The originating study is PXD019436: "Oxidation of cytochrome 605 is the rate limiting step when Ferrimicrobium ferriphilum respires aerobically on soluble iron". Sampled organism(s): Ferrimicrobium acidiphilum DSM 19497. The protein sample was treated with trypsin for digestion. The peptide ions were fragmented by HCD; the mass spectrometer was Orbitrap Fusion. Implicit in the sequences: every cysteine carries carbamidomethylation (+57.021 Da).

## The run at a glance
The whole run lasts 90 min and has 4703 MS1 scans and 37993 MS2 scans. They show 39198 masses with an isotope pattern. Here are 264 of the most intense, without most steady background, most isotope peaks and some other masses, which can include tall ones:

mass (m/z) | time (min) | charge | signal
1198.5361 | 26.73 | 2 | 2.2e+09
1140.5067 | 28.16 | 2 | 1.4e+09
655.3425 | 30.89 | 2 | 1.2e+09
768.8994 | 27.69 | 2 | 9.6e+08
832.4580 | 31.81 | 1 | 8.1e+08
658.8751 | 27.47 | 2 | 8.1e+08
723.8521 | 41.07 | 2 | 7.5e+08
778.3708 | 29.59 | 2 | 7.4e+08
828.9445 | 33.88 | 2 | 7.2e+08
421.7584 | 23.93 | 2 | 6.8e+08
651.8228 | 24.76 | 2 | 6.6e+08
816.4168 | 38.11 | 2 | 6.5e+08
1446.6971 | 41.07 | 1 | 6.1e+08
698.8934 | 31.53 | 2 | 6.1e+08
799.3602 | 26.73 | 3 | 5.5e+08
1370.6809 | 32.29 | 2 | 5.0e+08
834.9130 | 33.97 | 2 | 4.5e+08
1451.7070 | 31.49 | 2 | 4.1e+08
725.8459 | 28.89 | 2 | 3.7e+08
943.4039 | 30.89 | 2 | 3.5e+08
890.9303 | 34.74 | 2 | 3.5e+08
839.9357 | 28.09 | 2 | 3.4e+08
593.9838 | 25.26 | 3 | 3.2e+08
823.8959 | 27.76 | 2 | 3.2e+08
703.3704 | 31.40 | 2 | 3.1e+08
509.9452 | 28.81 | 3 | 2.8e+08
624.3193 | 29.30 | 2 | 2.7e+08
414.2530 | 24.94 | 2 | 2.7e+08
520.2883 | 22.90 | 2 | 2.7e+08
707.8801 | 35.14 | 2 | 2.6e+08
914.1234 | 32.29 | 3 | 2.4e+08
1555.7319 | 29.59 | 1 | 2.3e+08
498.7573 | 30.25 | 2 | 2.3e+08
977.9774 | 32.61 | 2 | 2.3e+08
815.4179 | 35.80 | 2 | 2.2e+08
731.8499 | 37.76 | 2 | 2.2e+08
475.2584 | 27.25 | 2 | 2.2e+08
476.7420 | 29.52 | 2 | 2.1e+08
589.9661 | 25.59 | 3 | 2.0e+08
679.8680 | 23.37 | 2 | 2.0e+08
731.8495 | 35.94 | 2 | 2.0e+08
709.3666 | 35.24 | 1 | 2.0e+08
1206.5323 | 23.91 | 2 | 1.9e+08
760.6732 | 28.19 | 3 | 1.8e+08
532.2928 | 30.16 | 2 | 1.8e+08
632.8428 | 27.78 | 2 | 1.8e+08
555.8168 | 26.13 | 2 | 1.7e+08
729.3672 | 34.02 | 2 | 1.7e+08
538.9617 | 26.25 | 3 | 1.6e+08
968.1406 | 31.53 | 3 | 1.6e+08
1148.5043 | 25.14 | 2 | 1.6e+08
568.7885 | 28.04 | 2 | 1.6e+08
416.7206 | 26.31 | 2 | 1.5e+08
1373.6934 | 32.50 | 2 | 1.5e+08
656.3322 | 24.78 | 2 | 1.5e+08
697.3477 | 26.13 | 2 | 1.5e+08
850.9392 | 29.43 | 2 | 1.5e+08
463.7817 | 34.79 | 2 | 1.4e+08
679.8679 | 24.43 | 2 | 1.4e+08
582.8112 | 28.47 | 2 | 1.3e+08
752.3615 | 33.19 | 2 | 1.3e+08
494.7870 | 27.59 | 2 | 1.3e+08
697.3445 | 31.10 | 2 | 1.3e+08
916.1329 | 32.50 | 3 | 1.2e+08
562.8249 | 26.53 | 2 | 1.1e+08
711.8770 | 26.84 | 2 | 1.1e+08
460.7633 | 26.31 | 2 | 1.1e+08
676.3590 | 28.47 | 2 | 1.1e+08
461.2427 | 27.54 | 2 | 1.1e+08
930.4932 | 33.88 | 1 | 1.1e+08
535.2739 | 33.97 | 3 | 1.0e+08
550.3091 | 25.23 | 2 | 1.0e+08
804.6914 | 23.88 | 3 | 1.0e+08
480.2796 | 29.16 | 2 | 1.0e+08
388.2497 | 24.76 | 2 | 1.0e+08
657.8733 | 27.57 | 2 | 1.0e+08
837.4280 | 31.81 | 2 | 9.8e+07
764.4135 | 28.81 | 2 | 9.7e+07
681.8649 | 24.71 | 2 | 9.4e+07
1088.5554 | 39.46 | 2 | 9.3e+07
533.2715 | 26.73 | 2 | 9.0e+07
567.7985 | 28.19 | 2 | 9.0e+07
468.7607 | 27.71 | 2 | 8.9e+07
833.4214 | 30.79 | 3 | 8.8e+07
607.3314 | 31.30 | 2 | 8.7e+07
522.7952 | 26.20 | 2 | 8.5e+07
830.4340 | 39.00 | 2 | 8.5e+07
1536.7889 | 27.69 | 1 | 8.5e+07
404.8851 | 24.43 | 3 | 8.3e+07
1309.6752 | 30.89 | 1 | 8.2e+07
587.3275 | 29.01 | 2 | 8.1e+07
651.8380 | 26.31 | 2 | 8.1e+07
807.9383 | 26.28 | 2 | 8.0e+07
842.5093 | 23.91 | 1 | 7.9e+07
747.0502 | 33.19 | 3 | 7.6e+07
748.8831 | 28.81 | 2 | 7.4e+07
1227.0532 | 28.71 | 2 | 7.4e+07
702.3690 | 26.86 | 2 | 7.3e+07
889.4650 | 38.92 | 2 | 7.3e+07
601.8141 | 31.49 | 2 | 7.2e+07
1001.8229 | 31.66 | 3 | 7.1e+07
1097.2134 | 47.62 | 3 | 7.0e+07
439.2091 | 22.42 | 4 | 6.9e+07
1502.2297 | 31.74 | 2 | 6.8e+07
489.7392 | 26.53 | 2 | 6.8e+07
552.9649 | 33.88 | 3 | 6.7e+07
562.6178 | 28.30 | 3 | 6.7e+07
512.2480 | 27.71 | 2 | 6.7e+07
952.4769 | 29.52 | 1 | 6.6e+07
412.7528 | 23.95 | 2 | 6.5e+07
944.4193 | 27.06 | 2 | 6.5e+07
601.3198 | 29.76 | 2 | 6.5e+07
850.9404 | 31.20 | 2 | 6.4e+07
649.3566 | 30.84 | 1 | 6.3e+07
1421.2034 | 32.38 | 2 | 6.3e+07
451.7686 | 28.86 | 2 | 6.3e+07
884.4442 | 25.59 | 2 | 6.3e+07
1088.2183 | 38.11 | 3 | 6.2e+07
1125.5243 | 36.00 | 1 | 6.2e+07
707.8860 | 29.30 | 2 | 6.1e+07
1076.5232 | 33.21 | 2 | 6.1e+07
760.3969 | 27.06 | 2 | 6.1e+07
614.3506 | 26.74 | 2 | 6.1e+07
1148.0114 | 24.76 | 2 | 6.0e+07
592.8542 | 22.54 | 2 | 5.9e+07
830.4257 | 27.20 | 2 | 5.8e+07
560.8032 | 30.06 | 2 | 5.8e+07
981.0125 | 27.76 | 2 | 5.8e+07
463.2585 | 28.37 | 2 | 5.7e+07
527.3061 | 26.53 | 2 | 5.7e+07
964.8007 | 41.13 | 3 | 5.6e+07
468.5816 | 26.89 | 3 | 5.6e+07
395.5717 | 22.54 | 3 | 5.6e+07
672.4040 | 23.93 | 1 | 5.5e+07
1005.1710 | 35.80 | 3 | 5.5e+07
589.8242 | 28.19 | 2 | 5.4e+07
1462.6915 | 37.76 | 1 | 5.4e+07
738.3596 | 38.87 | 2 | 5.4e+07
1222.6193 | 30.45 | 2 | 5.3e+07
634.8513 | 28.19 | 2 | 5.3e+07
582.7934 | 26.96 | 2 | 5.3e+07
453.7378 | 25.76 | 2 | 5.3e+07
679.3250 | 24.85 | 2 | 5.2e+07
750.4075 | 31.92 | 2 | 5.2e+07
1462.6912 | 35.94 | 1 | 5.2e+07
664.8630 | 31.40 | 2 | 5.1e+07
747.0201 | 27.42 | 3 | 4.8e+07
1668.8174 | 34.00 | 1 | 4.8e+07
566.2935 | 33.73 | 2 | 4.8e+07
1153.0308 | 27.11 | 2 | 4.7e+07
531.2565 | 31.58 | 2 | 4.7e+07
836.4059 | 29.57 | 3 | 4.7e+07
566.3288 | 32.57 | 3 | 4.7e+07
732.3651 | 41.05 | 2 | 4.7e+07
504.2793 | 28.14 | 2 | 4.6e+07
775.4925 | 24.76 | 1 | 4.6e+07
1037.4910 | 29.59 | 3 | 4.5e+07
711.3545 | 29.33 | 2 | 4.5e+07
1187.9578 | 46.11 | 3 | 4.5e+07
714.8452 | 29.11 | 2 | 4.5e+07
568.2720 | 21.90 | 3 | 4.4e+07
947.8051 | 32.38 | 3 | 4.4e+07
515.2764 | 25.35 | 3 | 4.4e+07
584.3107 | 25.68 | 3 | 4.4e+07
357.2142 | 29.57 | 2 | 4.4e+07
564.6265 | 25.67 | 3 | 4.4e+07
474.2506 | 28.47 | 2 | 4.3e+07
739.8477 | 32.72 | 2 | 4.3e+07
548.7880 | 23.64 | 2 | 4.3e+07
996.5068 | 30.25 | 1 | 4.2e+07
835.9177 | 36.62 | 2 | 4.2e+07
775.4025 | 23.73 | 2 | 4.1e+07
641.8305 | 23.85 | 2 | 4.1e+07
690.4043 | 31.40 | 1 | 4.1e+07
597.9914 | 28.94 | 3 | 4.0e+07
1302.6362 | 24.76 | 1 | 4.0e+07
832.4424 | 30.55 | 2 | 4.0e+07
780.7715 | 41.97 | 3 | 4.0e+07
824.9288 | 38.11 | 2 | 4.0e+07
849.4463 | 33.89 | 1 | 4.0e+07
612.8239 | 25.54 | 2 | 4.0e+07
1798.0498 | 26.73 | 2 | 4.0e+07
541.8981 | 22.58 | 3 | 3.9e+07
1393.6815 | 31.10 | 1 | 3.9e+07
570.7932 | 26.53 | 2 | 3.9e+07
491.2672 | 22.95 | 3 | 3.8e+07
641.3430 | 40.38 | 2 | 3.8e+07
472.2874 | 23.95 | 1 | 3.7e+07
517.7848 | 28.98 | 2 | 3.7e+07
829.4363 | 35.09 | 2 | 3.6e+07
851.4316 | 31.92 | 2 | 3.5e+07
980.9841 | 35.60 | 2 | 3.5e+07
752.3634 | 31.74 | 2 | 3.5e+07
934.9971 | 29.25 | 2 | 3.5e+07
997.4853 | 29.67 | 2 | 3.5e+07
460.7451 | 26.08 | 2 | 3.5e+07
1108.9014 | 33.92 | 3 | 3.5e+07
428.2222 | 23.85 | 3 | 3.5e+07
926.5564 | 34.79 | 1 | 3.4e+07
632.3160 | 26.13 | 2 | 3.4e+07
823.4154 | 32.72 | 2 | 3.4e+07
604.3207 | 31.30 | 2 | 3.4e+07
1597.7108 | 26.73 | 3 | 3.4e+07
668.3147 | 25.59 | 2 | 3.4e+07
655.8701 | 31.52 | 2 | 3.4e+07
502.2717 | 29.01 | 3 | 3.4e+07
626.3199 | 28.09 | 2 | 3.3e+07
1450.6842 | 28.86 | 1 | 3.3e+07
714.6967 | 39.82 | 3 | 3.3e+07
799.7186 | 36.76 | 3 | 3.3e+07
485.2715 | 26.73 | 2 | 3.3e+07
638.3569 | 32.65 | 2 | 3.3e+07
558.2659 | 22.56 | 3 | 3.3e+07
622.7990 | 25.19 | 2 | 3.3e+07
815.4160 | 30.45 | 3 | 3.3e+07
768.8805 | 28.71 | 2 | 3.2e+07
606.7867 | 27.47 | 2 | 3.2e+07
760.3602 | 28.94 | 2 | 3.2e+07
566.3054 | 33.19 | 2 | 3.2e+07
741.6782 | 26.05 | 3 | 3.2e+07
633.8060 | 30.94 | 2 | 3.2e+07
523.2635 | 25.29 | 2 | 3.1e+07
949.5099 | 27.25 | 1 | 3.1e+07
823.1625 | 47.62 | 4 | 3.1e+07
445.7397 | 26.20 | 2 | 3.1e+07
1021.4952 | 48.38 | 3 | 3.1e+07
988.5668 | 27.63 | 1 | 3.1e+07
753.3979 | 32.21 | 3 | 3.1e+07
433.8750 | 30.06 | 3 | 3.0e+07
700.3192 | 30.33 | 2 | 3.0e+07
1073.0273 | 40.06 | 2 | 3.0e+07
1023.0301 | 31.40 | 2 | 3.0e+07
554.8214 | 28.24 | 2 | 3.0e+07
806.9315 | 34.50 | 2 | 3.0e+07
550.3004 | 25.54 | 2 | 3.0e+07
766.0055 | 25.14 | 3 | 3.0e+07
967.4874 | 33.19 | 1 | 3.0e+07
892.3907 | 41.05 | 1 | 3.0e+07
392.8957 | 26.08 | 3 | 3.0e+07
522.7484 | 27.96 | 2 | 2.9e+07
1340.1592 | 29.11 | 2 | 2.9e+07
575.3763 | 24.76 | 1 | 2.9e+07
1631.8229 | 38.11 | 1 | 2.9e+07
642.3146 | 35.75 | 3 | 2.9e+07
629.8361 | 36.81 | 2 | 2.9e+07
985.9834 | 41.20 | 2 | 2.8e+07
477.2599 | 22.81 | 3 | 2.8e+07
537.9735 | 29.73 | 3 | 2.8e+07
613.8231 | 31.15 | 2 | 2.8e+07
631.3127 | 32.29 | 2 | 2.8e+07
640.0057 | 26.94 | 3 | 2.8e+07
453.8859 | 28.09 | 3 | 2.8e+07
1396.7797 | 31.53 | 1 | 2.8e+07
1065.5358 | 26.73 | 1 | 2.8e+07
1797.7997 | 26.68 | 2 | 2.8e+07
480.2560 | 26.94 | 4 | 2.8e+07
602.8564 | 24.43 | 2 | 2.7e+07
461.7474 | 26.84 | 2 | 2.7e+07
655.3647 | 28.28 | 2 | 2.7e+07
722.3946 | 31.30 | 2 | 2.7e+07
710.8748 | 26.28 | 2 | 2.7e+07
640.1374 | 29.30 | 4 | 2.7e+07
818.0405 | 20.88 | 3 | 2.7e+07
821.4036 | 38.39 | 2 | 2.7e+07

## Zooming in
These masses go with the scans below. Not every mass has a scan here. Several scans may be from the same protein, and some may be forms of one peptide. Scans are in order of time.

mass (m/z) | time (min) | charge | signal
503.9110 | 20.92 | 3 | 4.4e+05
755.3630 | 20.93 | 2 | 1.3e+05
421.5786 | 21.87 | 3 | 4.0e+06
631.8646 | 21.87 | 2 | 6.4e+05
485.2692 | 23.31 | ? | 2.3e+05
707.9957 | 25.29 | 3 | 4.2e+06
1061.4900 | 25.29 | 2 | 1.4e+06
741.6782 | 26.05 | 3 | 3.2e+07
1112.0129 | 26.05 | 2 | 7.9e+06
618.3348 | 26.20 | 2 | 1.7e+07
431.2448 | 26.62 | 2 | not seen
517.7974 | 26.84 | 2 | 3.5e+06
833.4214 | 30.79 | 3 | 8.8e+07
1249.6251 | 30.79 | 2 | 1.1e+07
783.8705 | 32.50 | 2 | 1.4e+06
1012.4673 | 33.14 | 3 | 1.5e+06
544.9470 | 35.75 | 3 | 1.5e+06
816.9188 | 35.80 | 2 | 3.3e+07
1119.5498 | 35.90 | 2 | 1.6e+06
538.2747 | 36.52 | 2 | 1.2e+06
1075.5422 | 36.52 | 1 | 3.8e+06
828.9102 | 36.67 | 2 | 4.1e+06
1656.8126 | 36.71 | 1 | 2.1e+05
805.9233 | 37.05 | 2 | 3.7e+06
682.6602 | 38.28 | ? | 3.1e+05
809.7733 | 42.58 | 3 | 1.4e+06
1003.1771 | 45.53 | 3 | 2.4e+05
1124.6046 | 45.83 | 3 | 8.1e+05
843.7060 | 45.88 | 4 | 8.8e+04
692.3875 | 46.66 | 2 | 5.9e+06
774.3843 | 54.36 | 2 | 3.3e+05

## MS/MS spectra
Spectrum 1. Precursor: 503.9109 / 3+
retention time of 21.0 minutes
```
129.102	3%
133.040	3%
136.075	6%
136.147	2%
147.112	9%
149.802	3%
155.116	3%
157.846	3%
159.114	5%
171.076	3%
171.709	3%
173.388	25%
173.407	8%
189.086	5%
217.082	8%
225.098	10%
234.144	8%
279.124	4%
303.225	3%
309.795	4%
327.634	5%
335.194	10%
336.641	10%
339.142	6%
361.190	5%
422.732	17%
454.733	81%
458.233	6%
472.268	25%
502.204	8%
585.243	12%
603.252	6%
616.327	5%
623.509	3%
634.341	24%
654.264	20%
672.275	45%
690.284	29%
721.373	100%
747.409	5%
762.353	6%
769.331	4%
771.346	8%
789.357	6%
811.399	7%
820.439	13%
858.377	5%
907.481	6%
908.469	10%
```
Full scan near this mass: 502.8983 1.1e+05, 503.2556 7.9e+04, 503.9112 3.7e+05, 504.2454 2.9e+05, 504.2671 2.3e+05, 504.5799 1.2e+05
Best hit: SHNYTSVSEGLTSK [almost certain]
Protein: Leucine-specific-binding protein (livK, A0A0D8FQH3)
Fragment annotation:
- 147.112: y(1)+
- 234.144: y(2)+
- 335.194: y(3)+
- 634.341: y(6)+
- 721.373: y(7)+
- 361.190: y(7)++
- 820.439: y(8)+
- 907.481: y(9)+
- 225.098: b(2)+
- 339.142: b(3)+
- 502.204: b(4)+
- 603.252: b(5)+
- 690.284: b(6)+
- 789.357: b(7)+
- 129.102: y(1)-H2O+
- 616.327: y(6)-H2O+
- 585.243: b(5)-H2O+
- 672.275: b(6)-H2O+
- 336.641: b(6)-H2O++
- 771.346: b(7)-H2O+
- 858.377: b(8)-H2O+
- 171.076: internal-TS-H2O
- 189.086: internal-TS
- 217.082: internal-SE
- 136.075: Y immonium

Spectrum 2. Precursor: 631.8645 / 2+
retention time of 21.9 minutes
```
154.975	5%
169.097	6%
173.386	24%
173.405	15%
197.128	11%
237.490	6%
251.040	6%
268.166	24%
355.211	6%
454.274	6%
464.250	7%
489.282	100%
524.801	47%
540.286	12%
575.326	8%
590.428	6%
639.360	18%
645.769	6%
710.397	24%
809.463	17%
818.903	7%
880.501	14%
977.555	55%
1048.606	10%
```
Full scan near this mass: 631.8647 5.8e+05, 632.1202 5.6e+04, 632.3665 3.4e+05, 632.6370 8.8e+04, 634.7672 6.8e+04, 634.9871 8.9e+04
Best hit: LTAPAVAVGQAHK [almost certain]
Protein: Leucine-specific-binding protein (livK, A0A0D8FQH3)
Fragment annotation:
- 355.211: y(3)+
- 540.286: y(5)+
- 639.360: y(6)+
- 710.397: y(7)+
- 809.463: y(8)+
- 880.501: y(9)+
- 977.555: y(10)+
- 489.282: y(10)++
- 1048.606: y(11)+
- 524.801: y(11)++
- 575.326: y(12)++
- 454.274: b(5)+
- 197.128: b(2)-H2O+
- 268.166: b(3)-H2O+
- 169.097: internal-AP

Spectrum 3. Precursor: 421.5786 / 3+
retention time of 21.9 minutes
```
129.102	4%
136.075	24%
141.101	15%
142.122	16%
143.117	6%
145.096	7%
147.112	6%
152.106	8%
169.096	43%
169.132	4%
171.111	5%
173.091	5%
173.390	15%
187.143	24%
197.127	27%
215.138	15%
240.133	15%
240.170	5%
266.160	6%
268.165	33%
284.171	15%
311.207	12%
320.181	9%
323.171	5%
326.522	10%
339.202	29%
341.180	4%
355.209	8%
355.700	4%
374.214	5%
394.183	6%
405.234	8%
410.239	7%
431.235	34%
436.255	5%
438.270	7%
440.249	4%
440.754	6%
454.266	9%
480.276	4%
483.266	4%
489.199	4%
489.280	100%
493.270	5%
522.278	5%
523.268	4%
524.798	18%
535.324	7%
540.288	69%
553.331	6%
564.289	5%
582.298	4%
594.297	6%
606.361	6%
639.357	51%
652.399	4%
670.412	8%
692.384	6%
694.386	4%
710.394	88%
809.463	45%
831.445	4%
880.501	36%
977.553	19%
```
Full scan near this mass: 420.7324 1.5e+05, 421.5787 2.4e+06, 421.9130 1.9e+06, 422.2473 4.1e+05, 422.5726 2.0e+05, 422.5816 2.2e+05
Same neutral mass as scan 2, in a different charge state and at about the same time. Recurring here: that scan's y(5)+, y(6)+, y(7)+, y(8)+, y(9)+, y(10)+, y(10)++ and y(11)++.
Best hit: LTAPAVAVGQAHK [almost certain]
Protein: Leucine-specific-binding protein (livK, A0A0D8FQH3)
Fragment annotation:
- 147.112: y(1)+
- 284.171: y(2)+
- 355.209: y(3)+
- 483.266: y(4)+
- 540.288: y(5)+
- 639.357: y(6)+
- 320.181: y(6)++
- 710.394: y(7)+
- 355.700: y(7)++
- 809.463: y(8)+
- 405.234: y(8)++
- 880.501: y(9)+
- 440.754: y(9)++
- 977.553: y(10)+
- 489.280: y(10)++
- 326.522: y(10)+++
- 524.798: y(11)++
- 215.138: b(2)+
- 454.266: b(5)+
- 553.331: b(6)+
- 129.102: y(1)-H2O+
- 266.160: y(2)-H2O+
- 197.127: b(2)-H2O+
- 268.165: b(3)-H2O+
- 436.255: b(5)-H2O+
- 535.324: b(6)-H2O+
- 606.361: b(7)-H2O+
- 187.143: a(2)+
- 141.101: internal-AP-CO
- 143.117: internal-AV-CO
- 145.096: internal-TA-CO
- 169.096: internal-AP
- 171.111: internal-AV
- 173.091: internal-TA
- 240.133: internal-APA
- 339.202: internal-APAV
- 341.180: internal-TAPA
- 394.183: internal-GQAH
- 438.270: internal-PAVAV

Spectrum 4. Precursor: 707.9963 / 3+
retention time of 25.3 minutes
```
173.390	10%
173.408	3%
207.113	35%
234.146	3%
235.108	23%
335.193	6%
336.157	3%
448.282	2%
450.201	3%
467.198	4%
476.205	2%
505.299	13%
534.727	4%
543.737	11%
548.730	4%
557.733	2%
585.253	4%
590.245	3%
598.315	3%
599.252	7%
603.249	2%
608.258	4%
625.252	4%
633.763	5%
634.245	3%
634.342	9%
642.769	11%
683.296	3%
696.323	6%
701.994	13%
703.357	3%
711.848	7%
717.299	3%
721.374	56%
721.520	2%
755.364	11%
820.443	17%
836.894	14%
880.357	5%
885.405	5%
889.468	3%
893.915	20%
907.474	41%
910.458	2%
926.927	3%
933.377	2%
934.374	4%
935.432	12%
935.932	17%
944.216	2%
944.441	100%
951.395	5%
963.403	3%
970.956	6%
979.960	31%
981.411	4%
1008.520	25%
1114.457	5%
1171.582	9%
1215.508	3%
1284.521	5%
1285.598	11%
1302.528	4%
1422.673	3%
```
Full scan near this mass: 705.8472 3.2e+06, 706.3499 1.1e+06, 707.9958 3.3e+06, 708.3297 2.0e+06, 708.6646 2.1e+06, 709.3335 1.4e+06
Compared with scan 1, this peptide measures about 612.26 Da heavier. Recurring here: that scan's y(2)+, y(3)+, y(6)+, y(7)+, y(8)+ and y(9)+. Moved by the same mass: scan 1's b(3)+ to 951.395 (b(8)+ here), b(4)+ to 1114.457 (b(9)+ here), b(5)+ to 1215.508 (b(10)+ here), b(6)+ to 1302.528 (b(11)+ here).
Best hit: YATNYSHNYTSVSEGLTSK [almost certain]
Protein: Leucine-specific-binding protein (livK, A0A0D8FQH3)
Fragment annotation:
- 234.146: y(2)+
- 335.193: y(3)+
- 448.282: y(4)+
- 505.299: y(5)+
- 634.342: y(6)+
- 721.374: y(7)+
- 820.443: y(8)+
- 907.474: y(9)+
- 1008.520: y(10)+
- 1171.582: y(11)+
- 711.848: y(13)++
- 755.364: y(14)++
- 836.894: y(15)++
- 893.915: y(16)++
- 944.441: y(17)++
- 979.960: y(18)++
- 235.108: b(2)+
- 336.157: b(3)+
- 450.201: b(4)+
- 951.395: b(8)+
- 476.205: b(8)++
- 1114.457: b(9)+
- 557.733: b(9)++
- 1215.508: b(10)+
- 608.258: b(10)++
- 1302.528: b(11)+
- 703.357: y(7)-H2O+
- 889.468: y(9)-H2O+
- 935.432: y(17)-H2O++
- 970.956: y(18)-H2O++
- 933.377: b(8)-H2O+
- 934.374: b(8)-NH3+
- 467.198: b(8)-H2O++
- 548.730: b(9)-H2O++
- 599.252: b(10)-H2O++
- 1284.521: b(11)-H2O+
- 642.769: b(11)-H2O++
- 207.113: a(2)+
- 701.994: parent-H2O+++
- 935.932: y(17)-H2O++ isotope

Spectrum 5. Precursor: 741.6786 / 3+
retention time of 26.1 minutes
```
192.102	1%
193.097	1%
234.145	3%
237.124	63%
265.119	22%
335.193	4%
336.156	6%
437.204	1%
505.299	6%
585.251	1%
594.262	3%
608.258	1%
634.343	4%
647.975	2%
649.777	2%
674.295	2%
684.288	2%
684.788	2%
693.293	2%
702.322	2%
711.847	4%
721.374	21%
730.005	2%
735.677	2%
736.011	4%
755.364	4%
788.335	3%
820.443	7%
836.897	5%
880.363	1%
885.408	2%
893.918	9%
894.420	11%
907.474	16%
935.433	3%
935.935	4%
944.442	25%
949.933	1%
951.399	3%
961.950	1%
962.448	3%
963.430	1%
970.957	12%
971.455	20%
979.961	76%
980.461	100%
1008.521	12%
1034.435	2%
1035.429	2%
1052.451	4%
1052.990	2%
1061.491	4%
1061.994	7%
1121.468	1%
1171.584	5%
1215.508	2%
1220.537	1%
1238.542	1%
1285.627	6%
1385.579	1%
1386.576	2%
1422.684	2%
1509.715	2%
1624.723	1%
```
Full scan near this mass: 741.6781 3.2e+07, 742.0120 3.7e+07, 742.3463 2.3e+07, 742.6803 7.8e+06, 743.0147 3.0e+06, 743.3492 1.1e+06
Against scan 4, the neutral mass is about 101.05 Da heavier. Shared peaks include that scan's y(10)+, y(11)+, y(13)++, y(14)++, y(15)++, y(16)++, y(17)++ and y(18)++. Moved by the same mass, divided by the ion's charge: scan 4's b(2)+ to 336.156 (b(3)+ here), b(3)+ to 437.204 (b(4)+ here), b(8)+ to 1052.451 (b(9)+ here), b(9)+ to 1215.508 (b(10)+ here), b(9)++ to 608.258 (b(10)++ here).
Best hit: TYATNYSHNYTSVSEGLTSK [almost certain]
Protein: Leucine-specific-binding protein (livK, A0A0D8FQH3)
Fragment annotation:
- 234.145: y(2)+
- 335.193: y(3)+
- 505.299: y(5)+
- 634.343: y(6)+
- 721.374: y(7)+
- 820.443: y(8)+
- 907.474: y(9)+
- 1008.521: y(10)+
- 1171.584: y(11)+
- 1285.627: y(12)+
- 1422.684: y(13)+
- 711.847: y(13)++
- 1509.715: y(14)+
- 755.364: y(14)++
- 836.897: y(15)++
- 893.918: y(16)++
- 944.442: y(17)++
- 979.961: y(18)++
- 1061.491: y(19)++
- 265.119: b(2)+
- 336.156: b(3)+
- 437.204: b(4)+
- 1052.451: b(9)+
- 1215.508: b(10)+
- 608.258: b(10)++
- 885.408: y(16)-NH3++
- 935.433: y(17)-H2O++
- 935.935: y(17)-NH3++
- 970.957: y(18)-H2O++
- 971.455: y(18)-NH3++
- 1034.435: b(9)-H2O+
- 649.777: b(11)-H2O++
- 1385.579: b(12)-H2O+
- 693.293: b(12)-H2O++
- 237.124: a(2)+
- 735.677: parent-H2O+++
- 736.011: parent-NH3+++
- 894.420: y(16)++ isotope
- 980.461: y(18)++ isotope
- 1061.994: y(19)++ isotope
- 1386.576: b(12)-H2O+ isotope

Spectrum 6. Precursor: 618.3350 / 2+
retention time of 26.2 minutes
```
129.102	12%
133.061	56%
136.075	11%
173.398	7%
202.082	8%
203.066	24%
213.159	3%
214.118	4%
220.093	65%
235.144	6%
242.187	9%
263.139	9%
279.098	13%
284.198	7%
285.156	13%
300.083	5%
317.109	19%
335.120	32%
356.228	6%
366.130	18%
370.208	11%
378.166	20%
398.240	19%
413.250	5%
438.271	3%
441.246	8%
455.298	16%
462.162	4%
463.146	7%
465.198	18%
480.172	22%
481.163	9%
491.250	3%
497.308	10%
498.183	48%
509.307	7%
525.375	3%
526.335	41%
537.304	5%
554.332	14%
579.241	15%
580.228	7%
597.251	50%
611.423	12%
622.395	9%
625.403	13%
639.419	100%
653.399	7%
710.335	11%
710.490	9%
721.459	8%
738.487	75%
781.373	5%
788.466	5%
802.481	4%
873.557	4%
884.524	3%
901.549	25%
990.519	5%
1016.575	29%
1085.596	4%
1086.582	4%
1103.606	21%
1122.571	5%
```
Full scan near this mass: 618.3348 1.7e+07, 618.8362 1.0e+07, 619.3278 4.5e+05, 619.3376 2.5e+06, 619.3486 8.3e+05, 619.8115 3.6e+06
Best hit: IKNVAIVYDSN [almost certain]
Protein: Leucine-specific-binding protein (livK, A0A0D8FQH3)
Fragment annotation:
- 133.061: y(1)+
- 220.093: y(2)+
- 335.120: y(3)+
- 498.183: y(4)+
- 597.251: y(5)+
- 710.335: y(6)+
- 781.373: y(7)+
- 1122.571: y(10)+
- 242.187: b(2)+
- 356.228: b(3)+
- 455.298: b(4)+
- 526.335: b(5)+
- 639.419: b(6)+
- 738.487: b(7)+
- 901.549: b(8)+
- 1016.575: b(9)+
- 1103.606: b(10)+
- 202.082: y(2)-H2O+
- 203.066: y(2)-NH3+
- 317.109: y(3)-H2O+
- 480.172: y(4)-H2O+
- 579.241: y(5)-H2O+
- 580.228: y(5)-NH3+
- 438.271: b(4)-NH3+
- 509.307: b(5)-NH3+
- 622.395: b(6)-NH3+
- 721.459: b(7)-NH3+
- 884.524: b(8)-NH3+
- 1085.596: b(10)-H2O+
- 1086.582: b(10)-NH3+
- 611.423: a(6)+
- 710.490: a(7)+
- 873.557: a(8)+
- 213.159: internal-IV
- 214.118: internal-NV
- 235.144: internal-VY-CO
- 263.139: internal-VY
- 279.098: internal-YD
- 284.198: internal-VAI
- 285.156: internal-NVA
- 366.130: internal-YDS
- 378.166: internal-VYD
- 398.240: internal-NVAI
- 413.250: internal-KNVA
- 465.198: internal-VYDS
- 491.250: internal-IVYD
- 136.075: Y immonium

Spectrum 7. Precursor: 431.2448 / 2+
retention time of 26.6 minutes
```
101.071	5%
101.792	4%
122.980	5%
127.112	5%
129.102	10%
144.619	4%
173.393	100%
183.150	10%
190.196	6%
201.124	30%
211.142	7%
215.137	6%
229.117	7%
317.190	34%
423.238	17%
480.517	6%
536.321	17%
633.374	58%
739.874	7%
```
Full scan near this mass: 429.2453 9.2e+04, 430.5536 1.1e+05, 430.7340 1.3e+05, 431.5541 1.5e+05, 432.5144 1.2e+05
Best hit: VEPLFTR [highly likely]
Protein: Acetyl-S-ACP:malonate ACP transferase (madA, A0A0D8FTA8)
Fragment annotation:
- 423.238: y(3)+
- 536.321: y(4)+
- 633.374: y(5)+
- 317.190: y(5)++
- 229.117: b(2)+
- 201.124: a(2)+

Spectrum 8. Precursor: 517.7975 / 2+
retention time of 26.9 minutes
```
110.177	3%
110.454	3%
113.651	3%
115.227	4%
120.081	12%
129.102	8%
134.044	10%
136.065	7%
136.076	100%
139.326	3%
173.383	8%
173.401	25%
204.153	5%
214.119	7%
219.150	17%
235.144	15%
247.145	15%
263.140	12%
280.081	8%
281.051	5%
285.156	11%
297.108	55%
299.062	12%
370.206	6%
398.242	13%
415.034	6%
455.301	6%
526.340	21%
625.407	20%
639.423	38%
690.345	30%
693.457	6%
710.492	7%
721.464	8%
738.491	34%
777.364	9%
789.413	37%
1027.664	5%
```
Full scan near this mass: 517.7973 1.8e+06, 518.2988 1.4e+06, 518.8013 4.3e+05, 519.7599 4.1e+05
Against scan 6, this peptide measures about 201.08 Da lighter. The peaks in common include that scan's b(4)+, b(5)+, b(6)+ and b(7)+. Shifted by that mass: that scan's y(3)+ to 134.044 (y(1)+ here), y(4)+ to 297.108 (y(2)+ here).
Best hit: IKNVAIVYD [almost certain]
Protein: Leucine-specific-binding protein (livK, A0A0D8FQH3)
Fragment annotation:
- 134.044: y(1)+
- 297.108: y(2)+
- 455.301: b(4)+
- 526.340: b(5)+
- 639.423: b(6)+
- 738.491: b(7)+
- 219.150: b(4)-H2O++
- 721.464: b(7)-NH3+
- 710.492: a(7)+
- 214.119: internal-NV
- 235.144: internal-VY-CO
- 263.140: internal-VY
- 285.156: internal-NVA
- 398.242: internal-NVAI
- 136.076: Y immonium

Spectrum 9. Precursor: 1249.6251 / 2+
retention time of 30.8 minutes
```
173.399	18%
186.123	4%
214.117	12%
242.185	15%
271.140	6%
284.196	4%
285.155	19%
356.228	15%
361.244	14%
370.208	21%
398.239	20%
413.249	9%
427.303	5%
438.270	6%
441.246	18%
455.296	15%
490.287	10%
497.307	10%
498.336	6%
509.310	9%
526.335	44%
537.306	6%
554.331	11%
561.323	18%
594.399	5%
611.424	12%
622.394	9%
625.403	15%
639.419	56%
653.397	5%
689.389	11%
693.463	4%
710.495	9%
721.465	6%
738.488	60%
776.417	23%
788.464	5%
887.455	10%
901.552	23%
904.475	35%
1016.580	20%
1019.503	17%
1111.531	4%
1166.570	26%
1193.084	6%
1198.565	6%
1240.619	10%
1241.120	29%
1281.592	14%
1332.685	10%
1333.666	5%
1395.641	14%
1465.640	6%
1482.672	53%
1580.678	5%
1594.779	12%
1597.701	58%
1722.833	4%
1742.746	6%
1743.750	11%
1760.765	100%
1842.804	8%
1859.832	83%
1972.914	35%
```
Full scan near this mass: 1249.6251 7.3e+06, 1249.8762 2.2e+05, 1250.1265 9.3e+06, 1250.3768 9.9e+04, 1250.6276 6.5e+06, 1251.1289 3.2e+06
Against scan 6, the neutral mass is about 1262.58 Da heavier. The peaks in common include that scan's b(2)+, b(3)+, b(4)+, b(5)+, b(6)+, b(7)+, b(8)+ and b(9)+. Moved by the same mass: that scan's y(1)+ to 1395.641 (y(12)+ here), y(2)+ to 1482.672 (y(13)+ here), y(3)+ to 1597.701 (y(14)+ here), y(4)+ to 1760.765 (y(15)+ here), y(5)+ to 1859.832 (y(16)+ here).
Best hit: IKNVAIVYDSNDFDQSQAETLK [almost certain]
Protein: Leucine-specific-binding protein (livK, A0A0D8FQH3)
Fragment annotation:
- 361.244: y(3)+
- 490.287: y(4)+
- 561.323: y(5)+
- 689.389: y(6)+
- 776.417: y(7)+
- 904.475: y(8)+
- 1019.503: y(9)+
- 1166.570: y(10)+
- 1281.592: y(11)+
- 1395.641: y(12)+
- 1482.672: y(13)+
- 1597.701: y(14)+
- 1760.765: y(15)+
- 1859.832: y(16)+
- 1972.914: y(17)+
- 1193.084: y(21)++
- 242.185: b(2)+
- 356.228: b(3)+
- 455.296: b(4)+
- 526.335: b(5)+
- 639.419: b(6)+
- 738.488: b(7)+
- 901.552: b(8)+
- 1016.580: b(9)+
- 1332.685: b(12)+
- 1594.779: b(14)+
- 1722.833: b(15)+
- 887.455: y(8)-NH3+
- 1465.640: y(13)-NH3+
- 1580.678: y(14)-NH3+
- 1742.746: y(15)-H2O+
- 1743.750: y(15)-NH3+
- 1842.804: y(16)-NH3+
- 438.270: b(4)-NH3+
- 509.310: b(5)-NH3+
- 622.394: b(6)-NH3+
- 721.465: b(7)-NH3+
- 427.303: a(4)+
- 611.424: a(6)+
- 710.495: a(7)+
- 1240.619: parent-H2O++
- 1241.120: parent-NH3++
- 186.123: internal-NV-CO
- 214.117: internal-NV
- 284.196: internal-VAI
- 285.155: internal-NVA
- 398.239: internal-NVAI
- 413.249: internal-KNVA

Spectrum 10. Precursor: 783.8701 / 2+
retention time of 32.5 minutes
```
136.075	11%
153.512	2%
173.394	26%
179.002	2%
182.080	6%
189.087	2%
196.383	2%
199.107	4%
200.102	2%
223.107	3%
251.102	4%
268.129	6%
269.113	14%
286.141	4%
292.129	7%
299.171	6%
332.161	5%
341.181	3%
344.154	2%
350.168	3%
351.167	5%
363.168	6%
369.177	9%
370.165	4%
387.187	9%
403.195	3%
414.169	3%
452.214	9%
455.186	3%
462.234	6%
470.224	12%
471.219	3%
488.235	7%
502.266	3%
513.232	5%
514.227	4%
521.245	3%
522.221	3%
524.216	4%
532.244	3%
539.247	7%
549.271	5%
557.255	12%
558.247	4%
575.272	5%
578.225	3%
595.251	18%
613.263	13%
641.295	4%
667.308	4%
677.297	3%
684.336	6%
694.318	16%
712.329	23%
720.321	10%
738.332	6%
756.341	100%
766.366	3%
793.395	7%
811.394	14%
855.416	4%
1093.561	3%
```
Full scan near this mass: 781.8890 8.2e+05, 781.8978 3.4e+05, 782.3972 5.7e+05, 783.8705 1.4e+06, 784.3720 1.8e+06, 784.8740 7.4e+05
Best hit: VSYYQAVPTSTTSY [almost certain]
Protein: Leucine-specific-binding protein (livK, A0A0D8FQH3)
Fragment annotation:
- 182.080: y(1)+
- 269.113: y(2)+
- 370.165: y(3)+
- 558.247: y(5)+
- 756.341: y(7)+
- 855.416: y(8)+
- 350.168: b(3)+
- 513.232: b(4)+
- 641.295: b(5)+
- 712.329: b(6)+
- 811.394: b(7)+
- 251.102: y(2)-H2O+
- 738.332: y(7)-H2O+
- 332.161: b(3)-H2O+
- 694.318: b(6)-H2O+
- 793.395: b(7)-H2O+
- 684.336: a(6)+
- 189.087: internal-TS
- 199.107: internal-PT
- 200.102: internal-QA
- 268.129: internal-PTS-H2O
- 286.141: internal-PTS
- 292.129: internal-YQ
- 299.171: internal-QAV
- 363.168: internal-YQA
- 387.187: internal-PTST
- 462.234: internal-YQAV
- 488.235: internal-PTSTT
- 136.075: Y immonium

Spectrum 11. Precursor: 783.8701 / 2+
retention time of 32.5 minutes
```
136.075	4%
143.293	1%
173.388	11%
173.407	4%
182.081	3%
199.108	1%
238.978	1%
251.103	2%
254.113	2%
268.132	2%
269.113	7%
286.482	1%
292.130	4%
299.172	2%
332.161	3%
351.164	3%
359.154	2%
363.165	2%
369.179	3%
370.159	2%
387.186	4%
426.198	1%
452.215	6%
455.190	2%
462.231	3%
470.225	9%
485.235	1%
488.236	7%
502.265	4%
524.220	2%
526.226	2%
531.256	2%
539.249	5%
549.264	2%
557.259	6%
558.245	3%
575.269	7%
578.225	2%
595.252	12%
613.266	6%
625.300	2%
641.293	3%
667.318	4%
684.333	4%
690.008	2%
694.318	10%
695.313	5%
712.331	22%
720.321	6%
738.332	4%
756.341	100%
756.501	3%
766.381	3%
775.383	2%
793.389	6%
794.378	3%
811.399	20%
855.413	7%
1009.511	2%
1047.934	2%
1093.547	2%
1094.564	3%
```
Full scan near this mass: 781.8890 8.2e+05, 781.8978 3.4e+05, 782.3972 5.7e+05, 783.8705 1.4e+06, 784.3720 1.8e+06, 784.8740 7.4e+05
The same precursor as scan 10 and at about the same time. Recurring here: scan 10's b(6)+, b(7)+, y(1)+, y(2)+, y(3)+, y(5)+, y(7)+ and y(8)+.
Best hit: VSYYQAVPTSTTSY [almost certain]
Protein: Leucine-specific-binding protein (livK, A0A0D8FQH3)
Fragment annotation:
- 182.081: y(1)+
- 269.113: y(2)+
- 370.159: y(3)+
- 558.245: y(5)+
- 756.341: y(7)+
- 855.413: y(8)+
- 641.293: b(5)+
- 712.331: b(6)+
- 811.399: b(7)+
- 1009.511: b(9)+
- 251.103: y(2)-H2O+
- 738.332: y(7)-H2O+
- 332.161: b(3)-H2O+
- 694.318: b(6)-H2O+
- 793.389: b(7)-H2O+
- 794.378: b(7)-NH3+
- 684.333: a(6)+
- 199.108: internal-PT
- 292.130: internal-YQ
- 299.172: internal-QAV
- 363.165: internal-YQA
- 387.186: internal-PTST
- 455.190: internal-YYQ
- 462.231: internal-YQAV
- 488.236: internal-PTSTT
- 526.226: internal-YYQA
- 575.269: internal-PTSTTS
- 136.075: Y immonium

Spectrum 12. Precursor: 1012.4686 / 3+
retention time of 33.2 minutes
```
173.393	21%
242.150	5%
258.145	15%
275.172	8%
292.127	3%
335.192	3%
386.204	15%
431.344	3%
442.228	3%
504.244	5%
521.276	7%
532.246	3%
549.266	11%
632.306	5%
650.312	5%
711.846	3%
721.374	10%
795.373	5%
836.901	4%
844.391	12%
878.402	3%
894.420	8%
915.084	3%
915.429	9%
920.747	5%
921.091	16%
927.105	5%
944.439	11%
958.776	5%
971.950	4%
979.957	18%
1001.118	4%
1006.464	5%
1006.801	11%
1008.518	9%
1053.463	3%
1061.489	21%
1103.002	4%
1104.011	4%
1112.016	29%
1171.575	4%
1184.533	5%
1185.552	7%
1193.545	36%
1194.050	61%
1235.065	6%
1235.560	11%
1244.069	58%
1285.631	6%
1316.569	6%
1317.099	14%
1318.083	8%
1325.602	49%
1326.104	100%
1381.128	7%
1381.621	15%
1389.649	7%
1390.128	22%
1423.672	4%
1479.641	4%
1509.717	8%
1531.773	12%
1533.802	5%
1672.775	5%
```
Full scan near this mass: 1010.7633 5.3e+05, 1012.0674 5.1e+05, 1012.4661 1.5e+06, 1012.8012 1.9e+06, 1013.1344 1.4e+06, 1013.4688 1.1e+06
Relative to scan 5, this peptide measures about 812.37 Da heavier. The peaks in common include that scan's y(11)+, y(12)+, y(13)++, y(14)+, y(15)++, y(17)++, y(18)++ and y(19)++.
Best hit: SGLQYTYTYATNYSHNYTSVSEGLTSK [almost certain]
Protein: Leucine-specific-binding protein (livK, A0A0D8FQH3)
Fragment annotation:
- 335.192: y(3)+
- 721.374: y(7)+
- 1008.518: y(10)+
- 1171.575: y(11)+
- 1285.631: y(12)+
- 711.846: y(13)++
- 1509.717: y(14)+
- 1672.775: y(15)+
- 836.901: y(15)++
- 944.439: y(17)++
- 979.957: y(18)++
- 1061.489: y(19)++
- 1112.016: y(20)++
- 1193.545: y(21)++
- 1244.069: y(22)++
- 1325.602: y(23)++
- 258.145: b(3)+
- 386.204: b(4)+
- 549.266: b(5)+
- 650.312: b(6)+
- 1103.002: y(20)-H2O++
- 1184.533: y(21)-H2O++
- 1235.065: y(22)-H2O++
- 1235.560: y(22)-NH3++
- 1317.099: y(23)-NH3++
- 1381.128: y(24)-NH3++
- 632.306: b(6)-H2O+
- 795.373: b(7)-H2O+
- 1006.464: parent-H2O+++
- 1006.801: parent-NH3+++
- 242.150: internal-LQ
- 292.127: internal-QY
- 1194.050: y(21)++ isotope
- 1326.104: y(23)++ isotope
- 1381.621: y(24)-NH3++ isotope

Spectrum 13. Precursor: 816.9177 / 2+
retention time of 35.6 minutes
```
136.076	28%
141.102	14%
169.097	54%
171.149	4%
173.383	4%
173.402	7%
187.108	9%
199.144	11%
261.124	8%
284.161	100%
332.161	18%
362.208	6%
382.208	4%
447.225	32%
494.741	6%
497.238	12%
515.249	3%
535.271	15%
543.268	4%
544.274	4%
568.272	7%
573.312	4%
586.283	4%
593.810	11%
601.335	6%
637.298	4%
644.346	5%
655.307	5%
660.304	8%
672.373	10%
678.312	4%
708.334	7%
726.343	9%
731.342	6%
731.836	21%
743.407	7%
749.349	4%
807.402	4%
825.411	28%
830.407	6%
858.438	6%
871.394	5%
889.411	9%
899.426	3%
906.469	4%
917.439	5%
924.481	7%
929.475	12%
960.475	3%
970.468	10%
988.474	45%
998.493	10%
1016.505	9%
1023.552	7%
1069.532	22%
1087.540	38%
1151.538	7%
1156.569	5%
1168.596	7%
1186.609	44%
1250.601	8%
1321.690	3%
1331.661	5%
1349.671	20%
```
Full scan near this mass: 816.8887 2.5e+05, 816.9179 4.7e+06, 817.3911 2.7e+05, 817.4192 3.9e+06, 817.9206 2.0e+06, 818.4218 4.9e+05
Best hit: VVYPAAAADASAVYPAP [almost certain]
Protein: Leucine-specific-binding protein (livK, A0A0D8FQH3)
Fragment annotation:
- 187.108: y(2)+
- 284.161: y(3)+
- 447.225: y(4)+
- 199.144: b(2)+
- 362.208: b(3)+
- 601.335: b(6)+
- 672.373: b(7)+
- 743.407: b(8)+
- 858.438: b(9)+
- 929.475: b(10)+
- 1016.505: b(11)+
- 1087.540: b(12)+
- 1186.609: b(13)+
- 1349.671: b(14)+
- 169.097: y(2)-H2O+
- 1156.569: y(13)-H2O+
- 998.493: b(11)-H2O+
- 1069.532: b(12)-H2O+
- 1168.596: b(13)-H2O+
- 1331.661: b(14)-H2O+
- 171.149: a(2)+
- 261.124: internal-YP
- 332.161: internal-YPA
- 382.208: internal-PAAAA
- 497.238: internal-PAAAAD
- 136.076: Y immonium

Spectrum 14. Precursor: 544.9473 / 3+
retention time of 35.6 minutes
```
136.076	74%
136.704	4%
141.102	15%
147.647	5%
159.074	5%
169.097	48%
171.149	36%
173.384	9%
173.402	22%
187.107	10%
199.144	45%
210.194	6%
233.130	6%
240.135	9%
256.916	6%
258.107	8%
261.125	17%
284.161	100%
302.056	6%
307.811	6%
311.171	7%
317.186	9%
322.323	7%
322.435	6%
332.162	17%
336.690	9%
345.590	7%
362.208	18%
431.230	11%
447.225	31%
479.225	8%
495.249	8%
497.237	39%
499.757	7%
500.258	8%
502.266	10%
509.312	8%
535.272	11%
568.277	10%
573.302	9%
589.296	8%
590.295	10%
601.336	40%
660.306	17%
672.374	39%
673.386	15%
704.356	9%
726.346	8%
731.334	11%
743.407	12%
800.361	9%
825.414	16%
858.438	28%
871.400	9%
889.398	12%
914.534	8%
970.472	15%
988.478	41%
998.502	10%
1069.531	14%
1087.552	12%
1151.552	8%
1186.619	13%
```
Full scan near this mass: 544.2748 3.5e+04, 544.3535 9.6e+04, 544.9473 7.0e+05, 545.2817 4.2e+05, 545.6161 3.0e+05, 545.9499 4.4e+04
The same neutral mass as scan 13, at another charge and at about the same time. Recurring here: that scan's b(7)+, b(8)+, b(9)+, b(12)+, b(13)+, y(2)+, y(3)+ and y(4)+.
Best hit: VVYPAAAADASAVYPAP [almost certain]
Protein: Leucine-specific-binding protein (livK, A0A0D8FQH3)
Fragment annotation:
- 187.107: y(2)+
- 284.161: y(3)+
- 447.225: y(4)+
- 704.356: y(7)+
- 199.144: b(2)+
- 362.208: b(3)+
- 601.336: b(6)+
- 672.374: b(7)+
- 743.407: b(8)+
- 858.438: b(9)+
- 1087.552: b(12)+
- 1186.619: b(13)+
- 169.097: y(2)-H2O+
- 998.502: b(11)-H2O+
- 1069.531: b(12)-H2O+
- 171.149: a(2)+
- 233.130: internal-YP-CO
- 240.135: internal-PAA
- 258.107: internal-AAD
- 261.125: internal-YP
- 311.171: internal-PAAA
- 332.162: internal-YPA
- 431.230: internal-VYPA
- 497.237: internal-PAAAAD
- 136.076: Y immonium

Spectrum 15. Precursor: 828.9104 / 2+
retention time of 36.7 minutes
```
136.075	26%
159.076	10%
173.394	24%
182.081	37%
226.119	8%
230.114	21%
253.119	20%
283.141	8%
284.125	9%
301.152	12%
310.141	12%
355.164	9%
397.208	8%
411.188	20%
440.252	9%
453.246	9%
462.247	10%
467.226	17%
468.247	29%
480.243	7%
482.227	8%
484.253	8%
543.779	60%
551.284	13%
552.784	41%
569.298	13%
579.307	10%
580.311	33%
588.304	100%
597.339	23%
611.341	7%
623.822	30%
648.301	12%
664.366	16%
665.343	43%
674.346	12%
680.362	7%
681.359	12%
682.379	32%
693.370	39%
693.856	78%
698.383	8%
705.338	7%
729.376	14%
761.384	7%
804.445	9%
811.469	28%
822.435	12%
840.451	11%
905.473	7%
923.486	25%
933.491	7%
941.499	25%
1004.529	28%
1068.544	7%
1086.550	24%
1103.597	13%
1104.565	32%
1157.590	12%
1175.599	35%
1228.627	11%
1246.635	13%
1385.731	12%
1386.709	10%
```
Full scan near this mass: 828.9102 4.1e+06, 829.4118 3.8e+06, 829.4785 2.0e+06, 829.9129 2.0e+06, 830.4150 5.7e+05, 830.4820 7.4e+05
Best hit: APADITIGTTYAATGAY [almost certain]
Protein: Leucine-specific-binding protein (livK, A0A0D8FQH3)
Fragment annotation:
- 182.081: y(1)+
- 253.119: y(2)+
- 310.141: y(3)+
- 411.188: y(4)+
- 482.227: y(5)+
- 355.164: b(4)+
- 468.247: b(5)+
- 569.298: b(6)+
- 682.379: b(7)+
- 840.451: b(9)+
- 941.499: b(10)+
- 1104.565: b(11)+
- 1175.599: b(12)+
- 1246.635: b(13)+
- 551.284: b(6)-H2O+
- 664.366: b(7)-H2O+
- 822.435: b(9)-H2O+
- 923.486: b(10)-H2O+
- 1086.550: b(11)-H2O+
- 1157.590: b(12)-H2O+
- 1228.627: b(13)-H2O+
- 440.252: a(5)+
- 230.114: internal-ATG
- 284.125: internal-PAD
- 301.152: internal-AATG
- 397.208: internal-PADI
- 611.341: internal-PADITI
- 136.075: Y immonium

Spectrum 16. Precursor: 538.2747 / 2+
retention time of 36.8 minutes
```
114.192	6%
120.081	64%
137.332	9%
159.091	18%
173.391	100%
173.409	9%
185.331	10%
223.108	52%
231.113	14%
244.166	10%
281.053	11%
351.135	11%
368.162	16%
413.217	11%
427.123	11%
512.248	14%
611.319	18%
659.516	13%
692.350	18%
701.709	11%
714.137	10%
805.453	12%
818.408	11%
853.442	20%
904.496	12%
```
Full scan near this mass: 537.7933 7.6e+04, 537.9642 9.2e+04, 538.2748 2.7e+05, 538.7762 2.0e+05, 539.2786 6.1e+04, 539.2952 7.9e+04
Best hit: ATNPGAVLEFG [highly likely]
Protein: Leucine-specific-binding protein (livK, A0A0D8FQH3)
Fragment annotation:
- 223.108: y(2)+
- 512.248: b(6)+
- 611.319: b(7)+
- 853.442: b(9)+
- 120.081: F immonium

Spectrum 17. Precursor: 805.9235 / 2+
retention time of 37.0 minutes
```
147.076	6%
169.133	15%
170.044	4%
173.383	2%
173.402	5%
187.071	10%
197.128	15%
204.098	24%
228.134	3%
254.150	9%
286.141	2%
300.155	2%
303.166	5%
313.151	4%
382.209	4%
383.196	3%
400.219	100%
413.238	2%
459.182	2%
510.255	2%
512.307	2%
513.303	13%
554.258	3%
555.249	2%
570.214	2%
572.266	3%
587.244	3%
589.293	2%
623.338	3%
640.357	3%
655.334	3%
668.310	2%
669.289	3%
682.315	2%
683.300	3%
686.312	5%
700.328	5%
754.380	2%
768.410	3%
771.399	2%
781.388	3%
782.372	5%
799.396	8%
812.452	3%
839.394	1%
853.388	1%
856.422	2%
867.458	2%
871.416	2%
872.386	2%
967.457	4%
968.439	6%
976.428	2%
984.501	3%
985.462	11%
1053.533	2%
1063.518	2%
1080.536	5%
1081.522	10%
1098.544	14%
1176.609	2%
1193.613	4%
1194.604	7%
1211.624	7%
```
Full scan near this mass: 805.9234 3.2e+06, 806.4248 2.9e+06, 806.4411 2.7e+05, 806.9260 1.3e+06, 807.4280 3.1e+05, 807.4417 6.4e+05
Best hit: INSEGAQVGELLPVGQ [almost certain]
Protein: Leucine-specific-binding protein (livK, A0A0D8FQH3)
Fragment annotation:
- 147.076: y(1)+
- 204.098: y(2)+
- 303.166: y(3)+
- 400.219: y(4)+
- 513.303: y(5)+
- 812.452: y(8)+
- 228.134: b(2)+
- 572.266: b(6)+
- 700.328: b(7)+
- 799.396: b(8)+
- 856.422: b(9)+
- 985.462: b(10)+
- 1098.544: b(11)+
- 1211.624: b(12)+
- 187.071: y(2)-NH3+
- 286.141: y(3)-NH3+
- 382.209: y(4)-H2O+
- 383.196: y(4)-NH3+
- 554.258: b(6)-H2O+
- 555.249: b(6)-NH3+
- 682.315: b(7)-H2O+
- 683.300: b(7)-NH3+
- 781.388: b(8)-H2O+
- 782.372: b(8)-NH3+
- 839.394: b(9)-NH3+
- 967.457: b(10)-H2O+
- 968.439: b(10)-NH3+
- 1080.536: b(11)-H2O+
- 1081.522: b(11)-NH3+
- 1193.613: b(12)-H2O+
- 1194.604: b(12)-NH3+
- 771.399: a(8)+
- 169.133: internal-PV-CO
- 197.128: internal-PV
- 254.150: internal-PVG
- 300.155: internal-GEL
- 413.238: internal-GELL

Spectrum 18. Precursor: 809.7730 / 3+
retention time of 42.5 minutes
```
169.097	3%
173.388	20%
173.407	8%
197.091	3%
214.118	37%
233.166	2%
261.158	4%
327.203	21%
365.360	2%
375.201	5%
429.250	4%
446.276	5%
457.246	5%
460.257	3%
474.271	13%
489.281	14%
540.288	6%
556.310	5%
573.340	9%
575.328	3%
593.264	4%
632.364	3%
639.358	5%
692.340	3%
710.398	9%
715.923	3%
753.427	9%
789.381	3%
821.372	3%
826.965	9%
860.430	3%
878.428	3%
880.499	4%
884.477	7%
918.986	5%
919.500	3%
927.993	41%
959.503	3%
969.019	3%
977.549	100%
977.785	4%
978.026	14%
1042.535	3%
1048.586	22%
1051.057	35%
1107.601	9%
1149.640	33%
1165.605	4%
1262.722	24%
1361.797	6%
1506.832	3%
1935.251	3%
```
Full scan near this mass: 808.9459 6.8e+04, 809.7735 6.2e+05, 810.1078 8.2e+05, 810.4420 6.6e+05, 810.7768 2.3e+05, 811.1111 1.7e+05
Against scan 2, the neutral mass is about 1164.58 Da heavier. The peaks in common include scan 2's y(5)+, y(6)+, y(7)+, y(9)+, y(10)+, y(10)++, y(11)+ and y(12)++.
Best hit: VNIFVSDFGSVLTAPAVAVGQAHK [almost certain]
Protein: Leucine-specific-binding protein (livK, A0A0D8FQH3)
Fragment annotation:
- 540.288: y(5)+
- 639.358: y(6)+
- 710.398: y(7)+
- 880.499: y(9)+
- 977.549: y(10)+
- 489.281: y(10)++
- 1048.586: y(11)+
- 1149.640: y(12)+
- 575.328: y(12)++
- 1262.722: y(13)+
- 1361.797: y(14)+
- 753.427: y(16)++
- 826.965: y(17)++
- 884.477: y(18)++
- 927.993: y(19)++
- 1051.057: y(21)++
- 1107.601: y(22)++
- 214.118: b(2)+
- 327.203: b(3)+
- 474.271: b(4)+
- 573.340: b(5)+
- 918.986: y(19)-H2O++
- 969.019: y(20)-NH3++
- 1042.535: y(21)-NH3++
- 197.091: b(2)-NH3+
- 457.246: b(4)-NH3+
- 556.310: b(5)-NH3+
- 446.276: a(4)+
- 169.097: internal-AP
- 233.166: internal-IF-CO
- 261.158: internal-IF
- 375.201: internal-NIF

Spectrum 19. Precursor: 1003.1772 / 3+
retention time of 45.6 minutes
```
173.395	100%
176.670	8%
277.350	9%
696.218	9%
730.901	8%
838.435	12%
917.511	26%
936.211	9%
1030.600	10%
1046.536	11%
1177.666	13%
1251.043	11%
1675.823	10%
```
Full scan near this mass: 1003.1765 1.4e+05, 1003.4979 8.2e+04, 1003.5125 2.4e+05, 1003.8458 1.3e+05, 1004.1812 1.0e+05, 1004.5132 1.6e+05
Best hit: ATNPGAVLEFGFQPNDTAFLGQLQSSGIK [about even]
Protein: Leucine-specific-binding protein (livK, A0A0D8FQH3), if the peptide is right
Fragment annotation:
- 917.511: y(9)+
- 1030.600: y(10)+
- 1177.666: y(11)+
- 838.435: y(16)++

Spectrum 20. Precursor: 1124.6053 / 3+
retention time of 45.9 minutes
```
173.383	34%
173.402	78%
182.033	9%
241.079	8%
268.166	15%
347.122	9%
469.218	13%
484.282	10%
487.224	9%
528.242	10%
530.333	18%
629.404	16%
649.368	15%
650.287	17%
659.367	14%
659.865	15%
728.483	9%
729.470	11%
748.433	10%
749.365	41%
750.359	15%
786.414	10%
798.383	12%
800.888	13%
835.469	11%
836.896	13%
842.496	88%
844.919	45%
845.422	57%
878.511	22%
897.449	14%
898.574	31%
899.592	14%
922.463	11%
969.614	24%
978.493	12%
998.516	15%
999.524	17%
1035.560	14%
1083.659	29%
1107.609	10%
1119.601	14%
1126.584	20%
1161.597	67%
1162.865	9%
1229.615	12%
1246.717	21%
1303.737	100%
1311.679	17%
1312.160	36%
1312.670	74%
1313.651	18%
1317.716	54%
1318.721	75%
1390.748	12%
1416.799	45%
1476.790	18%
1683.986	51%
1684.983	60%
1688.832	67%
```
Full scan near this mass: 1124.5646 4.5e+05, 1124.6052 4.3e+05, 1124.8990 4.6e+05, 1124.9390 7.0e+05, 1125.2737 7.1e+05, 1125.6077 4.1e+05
Best hit: ALLADIHTYYPSASNAPGLLGYNAGLVVQAALK [highly likely]
Protein: Leucine-specific-binding protein (livK, A0A0D8FQH3)
Fragment annotation:
- 530.333: y(5)+
- 629.404: y(6)+
- 898.574: y(9)+
- 969.614: y(10)+
- 1083.659: y(11)+
- 1246.717: y(12)+
- 1303.737: y(13)+
- 1683.986: y(17)+
- 842.496: y(17)++
- 484.282: b(5)+
- 835.469: b(8)+
- 1161.597: b(10)+
- 1688.832: b(16)+
- 844.919: b(16)++
- 978.493: b(19)++
- 800.888: b(15)-NH3++
- 1476.790: b(29)-H2O++
- 268.166: internal-PGL
- 528.242: internal-PSASNA
- 845.422: b(16)++ isotope
- 1684.983: y(17)+ isotope
Likely interfering peptide: SAWAAYVPGAFPDNVVSYSAPNASTVVFQLNK [z=3] - y(5)+ 649.368, y(6)+ 748.433, b(7)+ 749.365, y(12)+ 1317.716

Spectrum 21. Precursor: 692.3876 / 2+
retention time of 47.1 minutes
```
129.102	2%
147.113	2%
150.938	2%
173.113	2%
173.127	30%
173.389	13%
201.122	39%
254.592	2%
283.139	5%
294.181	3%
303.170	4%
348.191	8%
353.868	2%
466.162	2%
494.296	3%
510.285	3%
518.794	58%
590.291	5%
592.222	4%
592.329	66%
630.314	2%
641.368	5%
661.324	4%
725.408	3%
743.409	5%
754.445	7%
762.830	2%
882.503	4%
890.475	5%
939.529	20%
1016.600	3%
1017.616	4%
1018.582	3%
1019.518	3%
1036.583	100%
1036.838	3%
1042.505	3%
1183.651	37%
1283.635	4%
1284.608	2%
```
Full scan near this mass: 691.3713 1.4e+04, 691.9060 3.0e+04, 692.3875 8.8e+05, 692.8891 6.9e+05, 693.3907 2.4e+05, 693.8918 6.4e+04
Best hit: TVFPGQLFSLFK [almost certain]
Protein: Leucine-specific-binding protein (livK, A0A0D8FQH3)
Fragment annotation:
- 147.113: y(1)+
- 294.181: y(2)+
- 494.296: y(4)+
- 641.368: y(5)+
- 754.445: y(6)+
- 882.503: y(7)+
- 939.529: y(8)+
- 1036.583: y(9)+
- 518.794: y(9)++
- 1183.651: y(10)+
- 592.329: y(10)++
- 201.122: b(2)+
- 348.191: b(3)+
- 743.409: b(7)+
- 890.475: b(8)+
- 129.102: y(1)-H2O+
- 1018.582: y(9)-H2O+
- 510.285: y(9)-NH3++
- 173.127: a(2)+
- 283.139: internal-PGQ

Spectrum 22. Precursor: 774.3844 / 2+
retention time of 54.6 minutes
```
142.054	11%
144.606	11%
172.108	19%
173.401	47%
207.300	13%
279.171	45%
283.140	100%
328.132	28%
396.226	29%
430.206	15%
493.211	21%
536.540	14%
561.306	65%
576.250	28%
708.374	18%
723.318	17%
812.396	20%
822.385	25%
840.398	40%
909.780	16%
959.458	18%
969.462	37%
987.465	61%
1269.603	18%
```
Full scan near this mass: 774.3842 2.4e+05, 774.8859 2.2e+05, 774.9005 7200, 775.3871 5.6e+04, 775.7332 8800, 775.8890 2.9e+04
Best hit: FPM[+15.9949]TFTVFPGQLF [highly likely]
Protein: Leucine-specific-binding protein (livK, A0A0D8FQH3)
Fragment annotation:
- 279.171: y(2)+
- 561.306: y(5)+
- 708.374: y(6)+
- 493.211: b(4)+
- 840.398: b(7)+
- 987.465: b(8)+
- 1269.603: b(11)+
- 723.318: b(6)-H2O+
- 822.385: b(7)-H2O+
- 969.462: b(8)-H2O+
- 283.140: internal-PGQ
- 396.226: internal-PGQL

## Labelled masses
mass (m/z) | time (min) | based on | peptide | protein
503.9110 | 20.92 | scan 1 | SHNYTSVSEGLTSK | livK
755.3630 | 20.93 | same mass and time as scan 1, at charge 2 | SHNYTSVSEGLTSK | livK
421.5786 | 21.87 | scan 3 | LTAPAVAVGQAHK | livK
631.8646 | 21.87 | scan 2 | LTAPAVAVGQAHK | livK
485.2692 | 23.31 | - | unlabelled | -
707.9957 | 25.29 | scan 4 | YATNYSHNYTSVSEGLTSK | livK
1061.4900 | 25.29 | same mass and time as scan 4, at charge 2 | YATNYSHNYTSVSEGLTSK | livK
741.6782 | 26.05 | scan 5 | TYATNYSHNYTSVSEGLTSK | livK
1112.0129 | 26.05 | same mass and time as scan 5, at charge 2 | TYATNYSHNYTSVSEGLTSK | livK
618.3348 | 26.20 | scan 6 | IKNVAIVYDSN | livK
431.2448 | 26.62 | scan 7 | VEPLFTR | madA
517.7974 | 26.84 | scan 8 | IKNVAIVYD | livK
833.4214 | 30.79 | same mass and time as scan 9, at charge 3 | IKNVAIVYDSNDFDQSQAETLK | livK
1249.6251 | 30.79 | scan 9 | IKNVAIVYDSNDFDQSQAETLK | livK
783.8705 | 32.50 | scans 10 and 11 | VSYYQAVPTSTTSY | livK
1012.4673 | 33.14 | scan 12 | SGLQYTYTYATNYSHNYTSVSEGLTSK | livK
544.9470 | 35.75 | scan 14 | VVYPAAAADASAVYPAP | livK
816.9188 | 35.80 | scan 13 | VVYPAAAADASAVYPAP | livK
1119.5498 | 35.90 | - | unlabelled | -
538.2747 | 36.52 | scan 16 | ATNPGAVLEFG | livK
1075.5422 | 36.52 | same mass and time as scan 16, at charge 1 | ATNPGAVLEFG | livK
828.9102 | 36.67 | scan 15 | APADITIGTTYAATGAY | livK
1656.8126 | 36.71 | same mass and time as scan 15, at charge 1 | APADITIGTTYAATGAY | livK
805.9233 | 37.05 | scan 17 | INSEGAQVGELLPVGQ | livK
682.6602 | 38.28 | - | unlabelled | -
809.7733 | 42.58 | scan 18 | VNIFVSDFGSVLTAPAVAVGQAHK | livK
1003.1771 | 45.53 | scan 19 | ATNPGAVLEFGFQPNDTAFLGQLQSSGIK (uncertain) | livK, if the peptide is right
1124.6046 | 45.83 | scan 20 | ALLADIHTYYPSASNAPGLLGYNAGLVVQAALK | livK
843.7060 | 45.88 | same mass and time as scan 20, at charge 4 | ALLADIHTYYPSASNAPGLLGYNAGLVVQAALK | livK
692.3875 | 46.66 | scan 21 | TVFPGQLFSLFK | livK
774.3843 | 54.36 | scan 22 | FPM[+15.9949]TFTVFPGQLF | livK

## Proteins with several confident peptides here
- Scans 1, 2, 3, 4, 5, 6, 8, 9, 10, 11, 12, 13, 14, 15, 16, 17, 18, 20, 21 and 22: 17 peptides of Leucine-specific-binding protein (livK, A0A0D8FQH3). These scans cover residues 39-55, 117-140, 185-206, 216-229, 238-248, 267-283, 289-348, 378-393 and 405-421 of its 421 residues. Scan 19 may belong here too.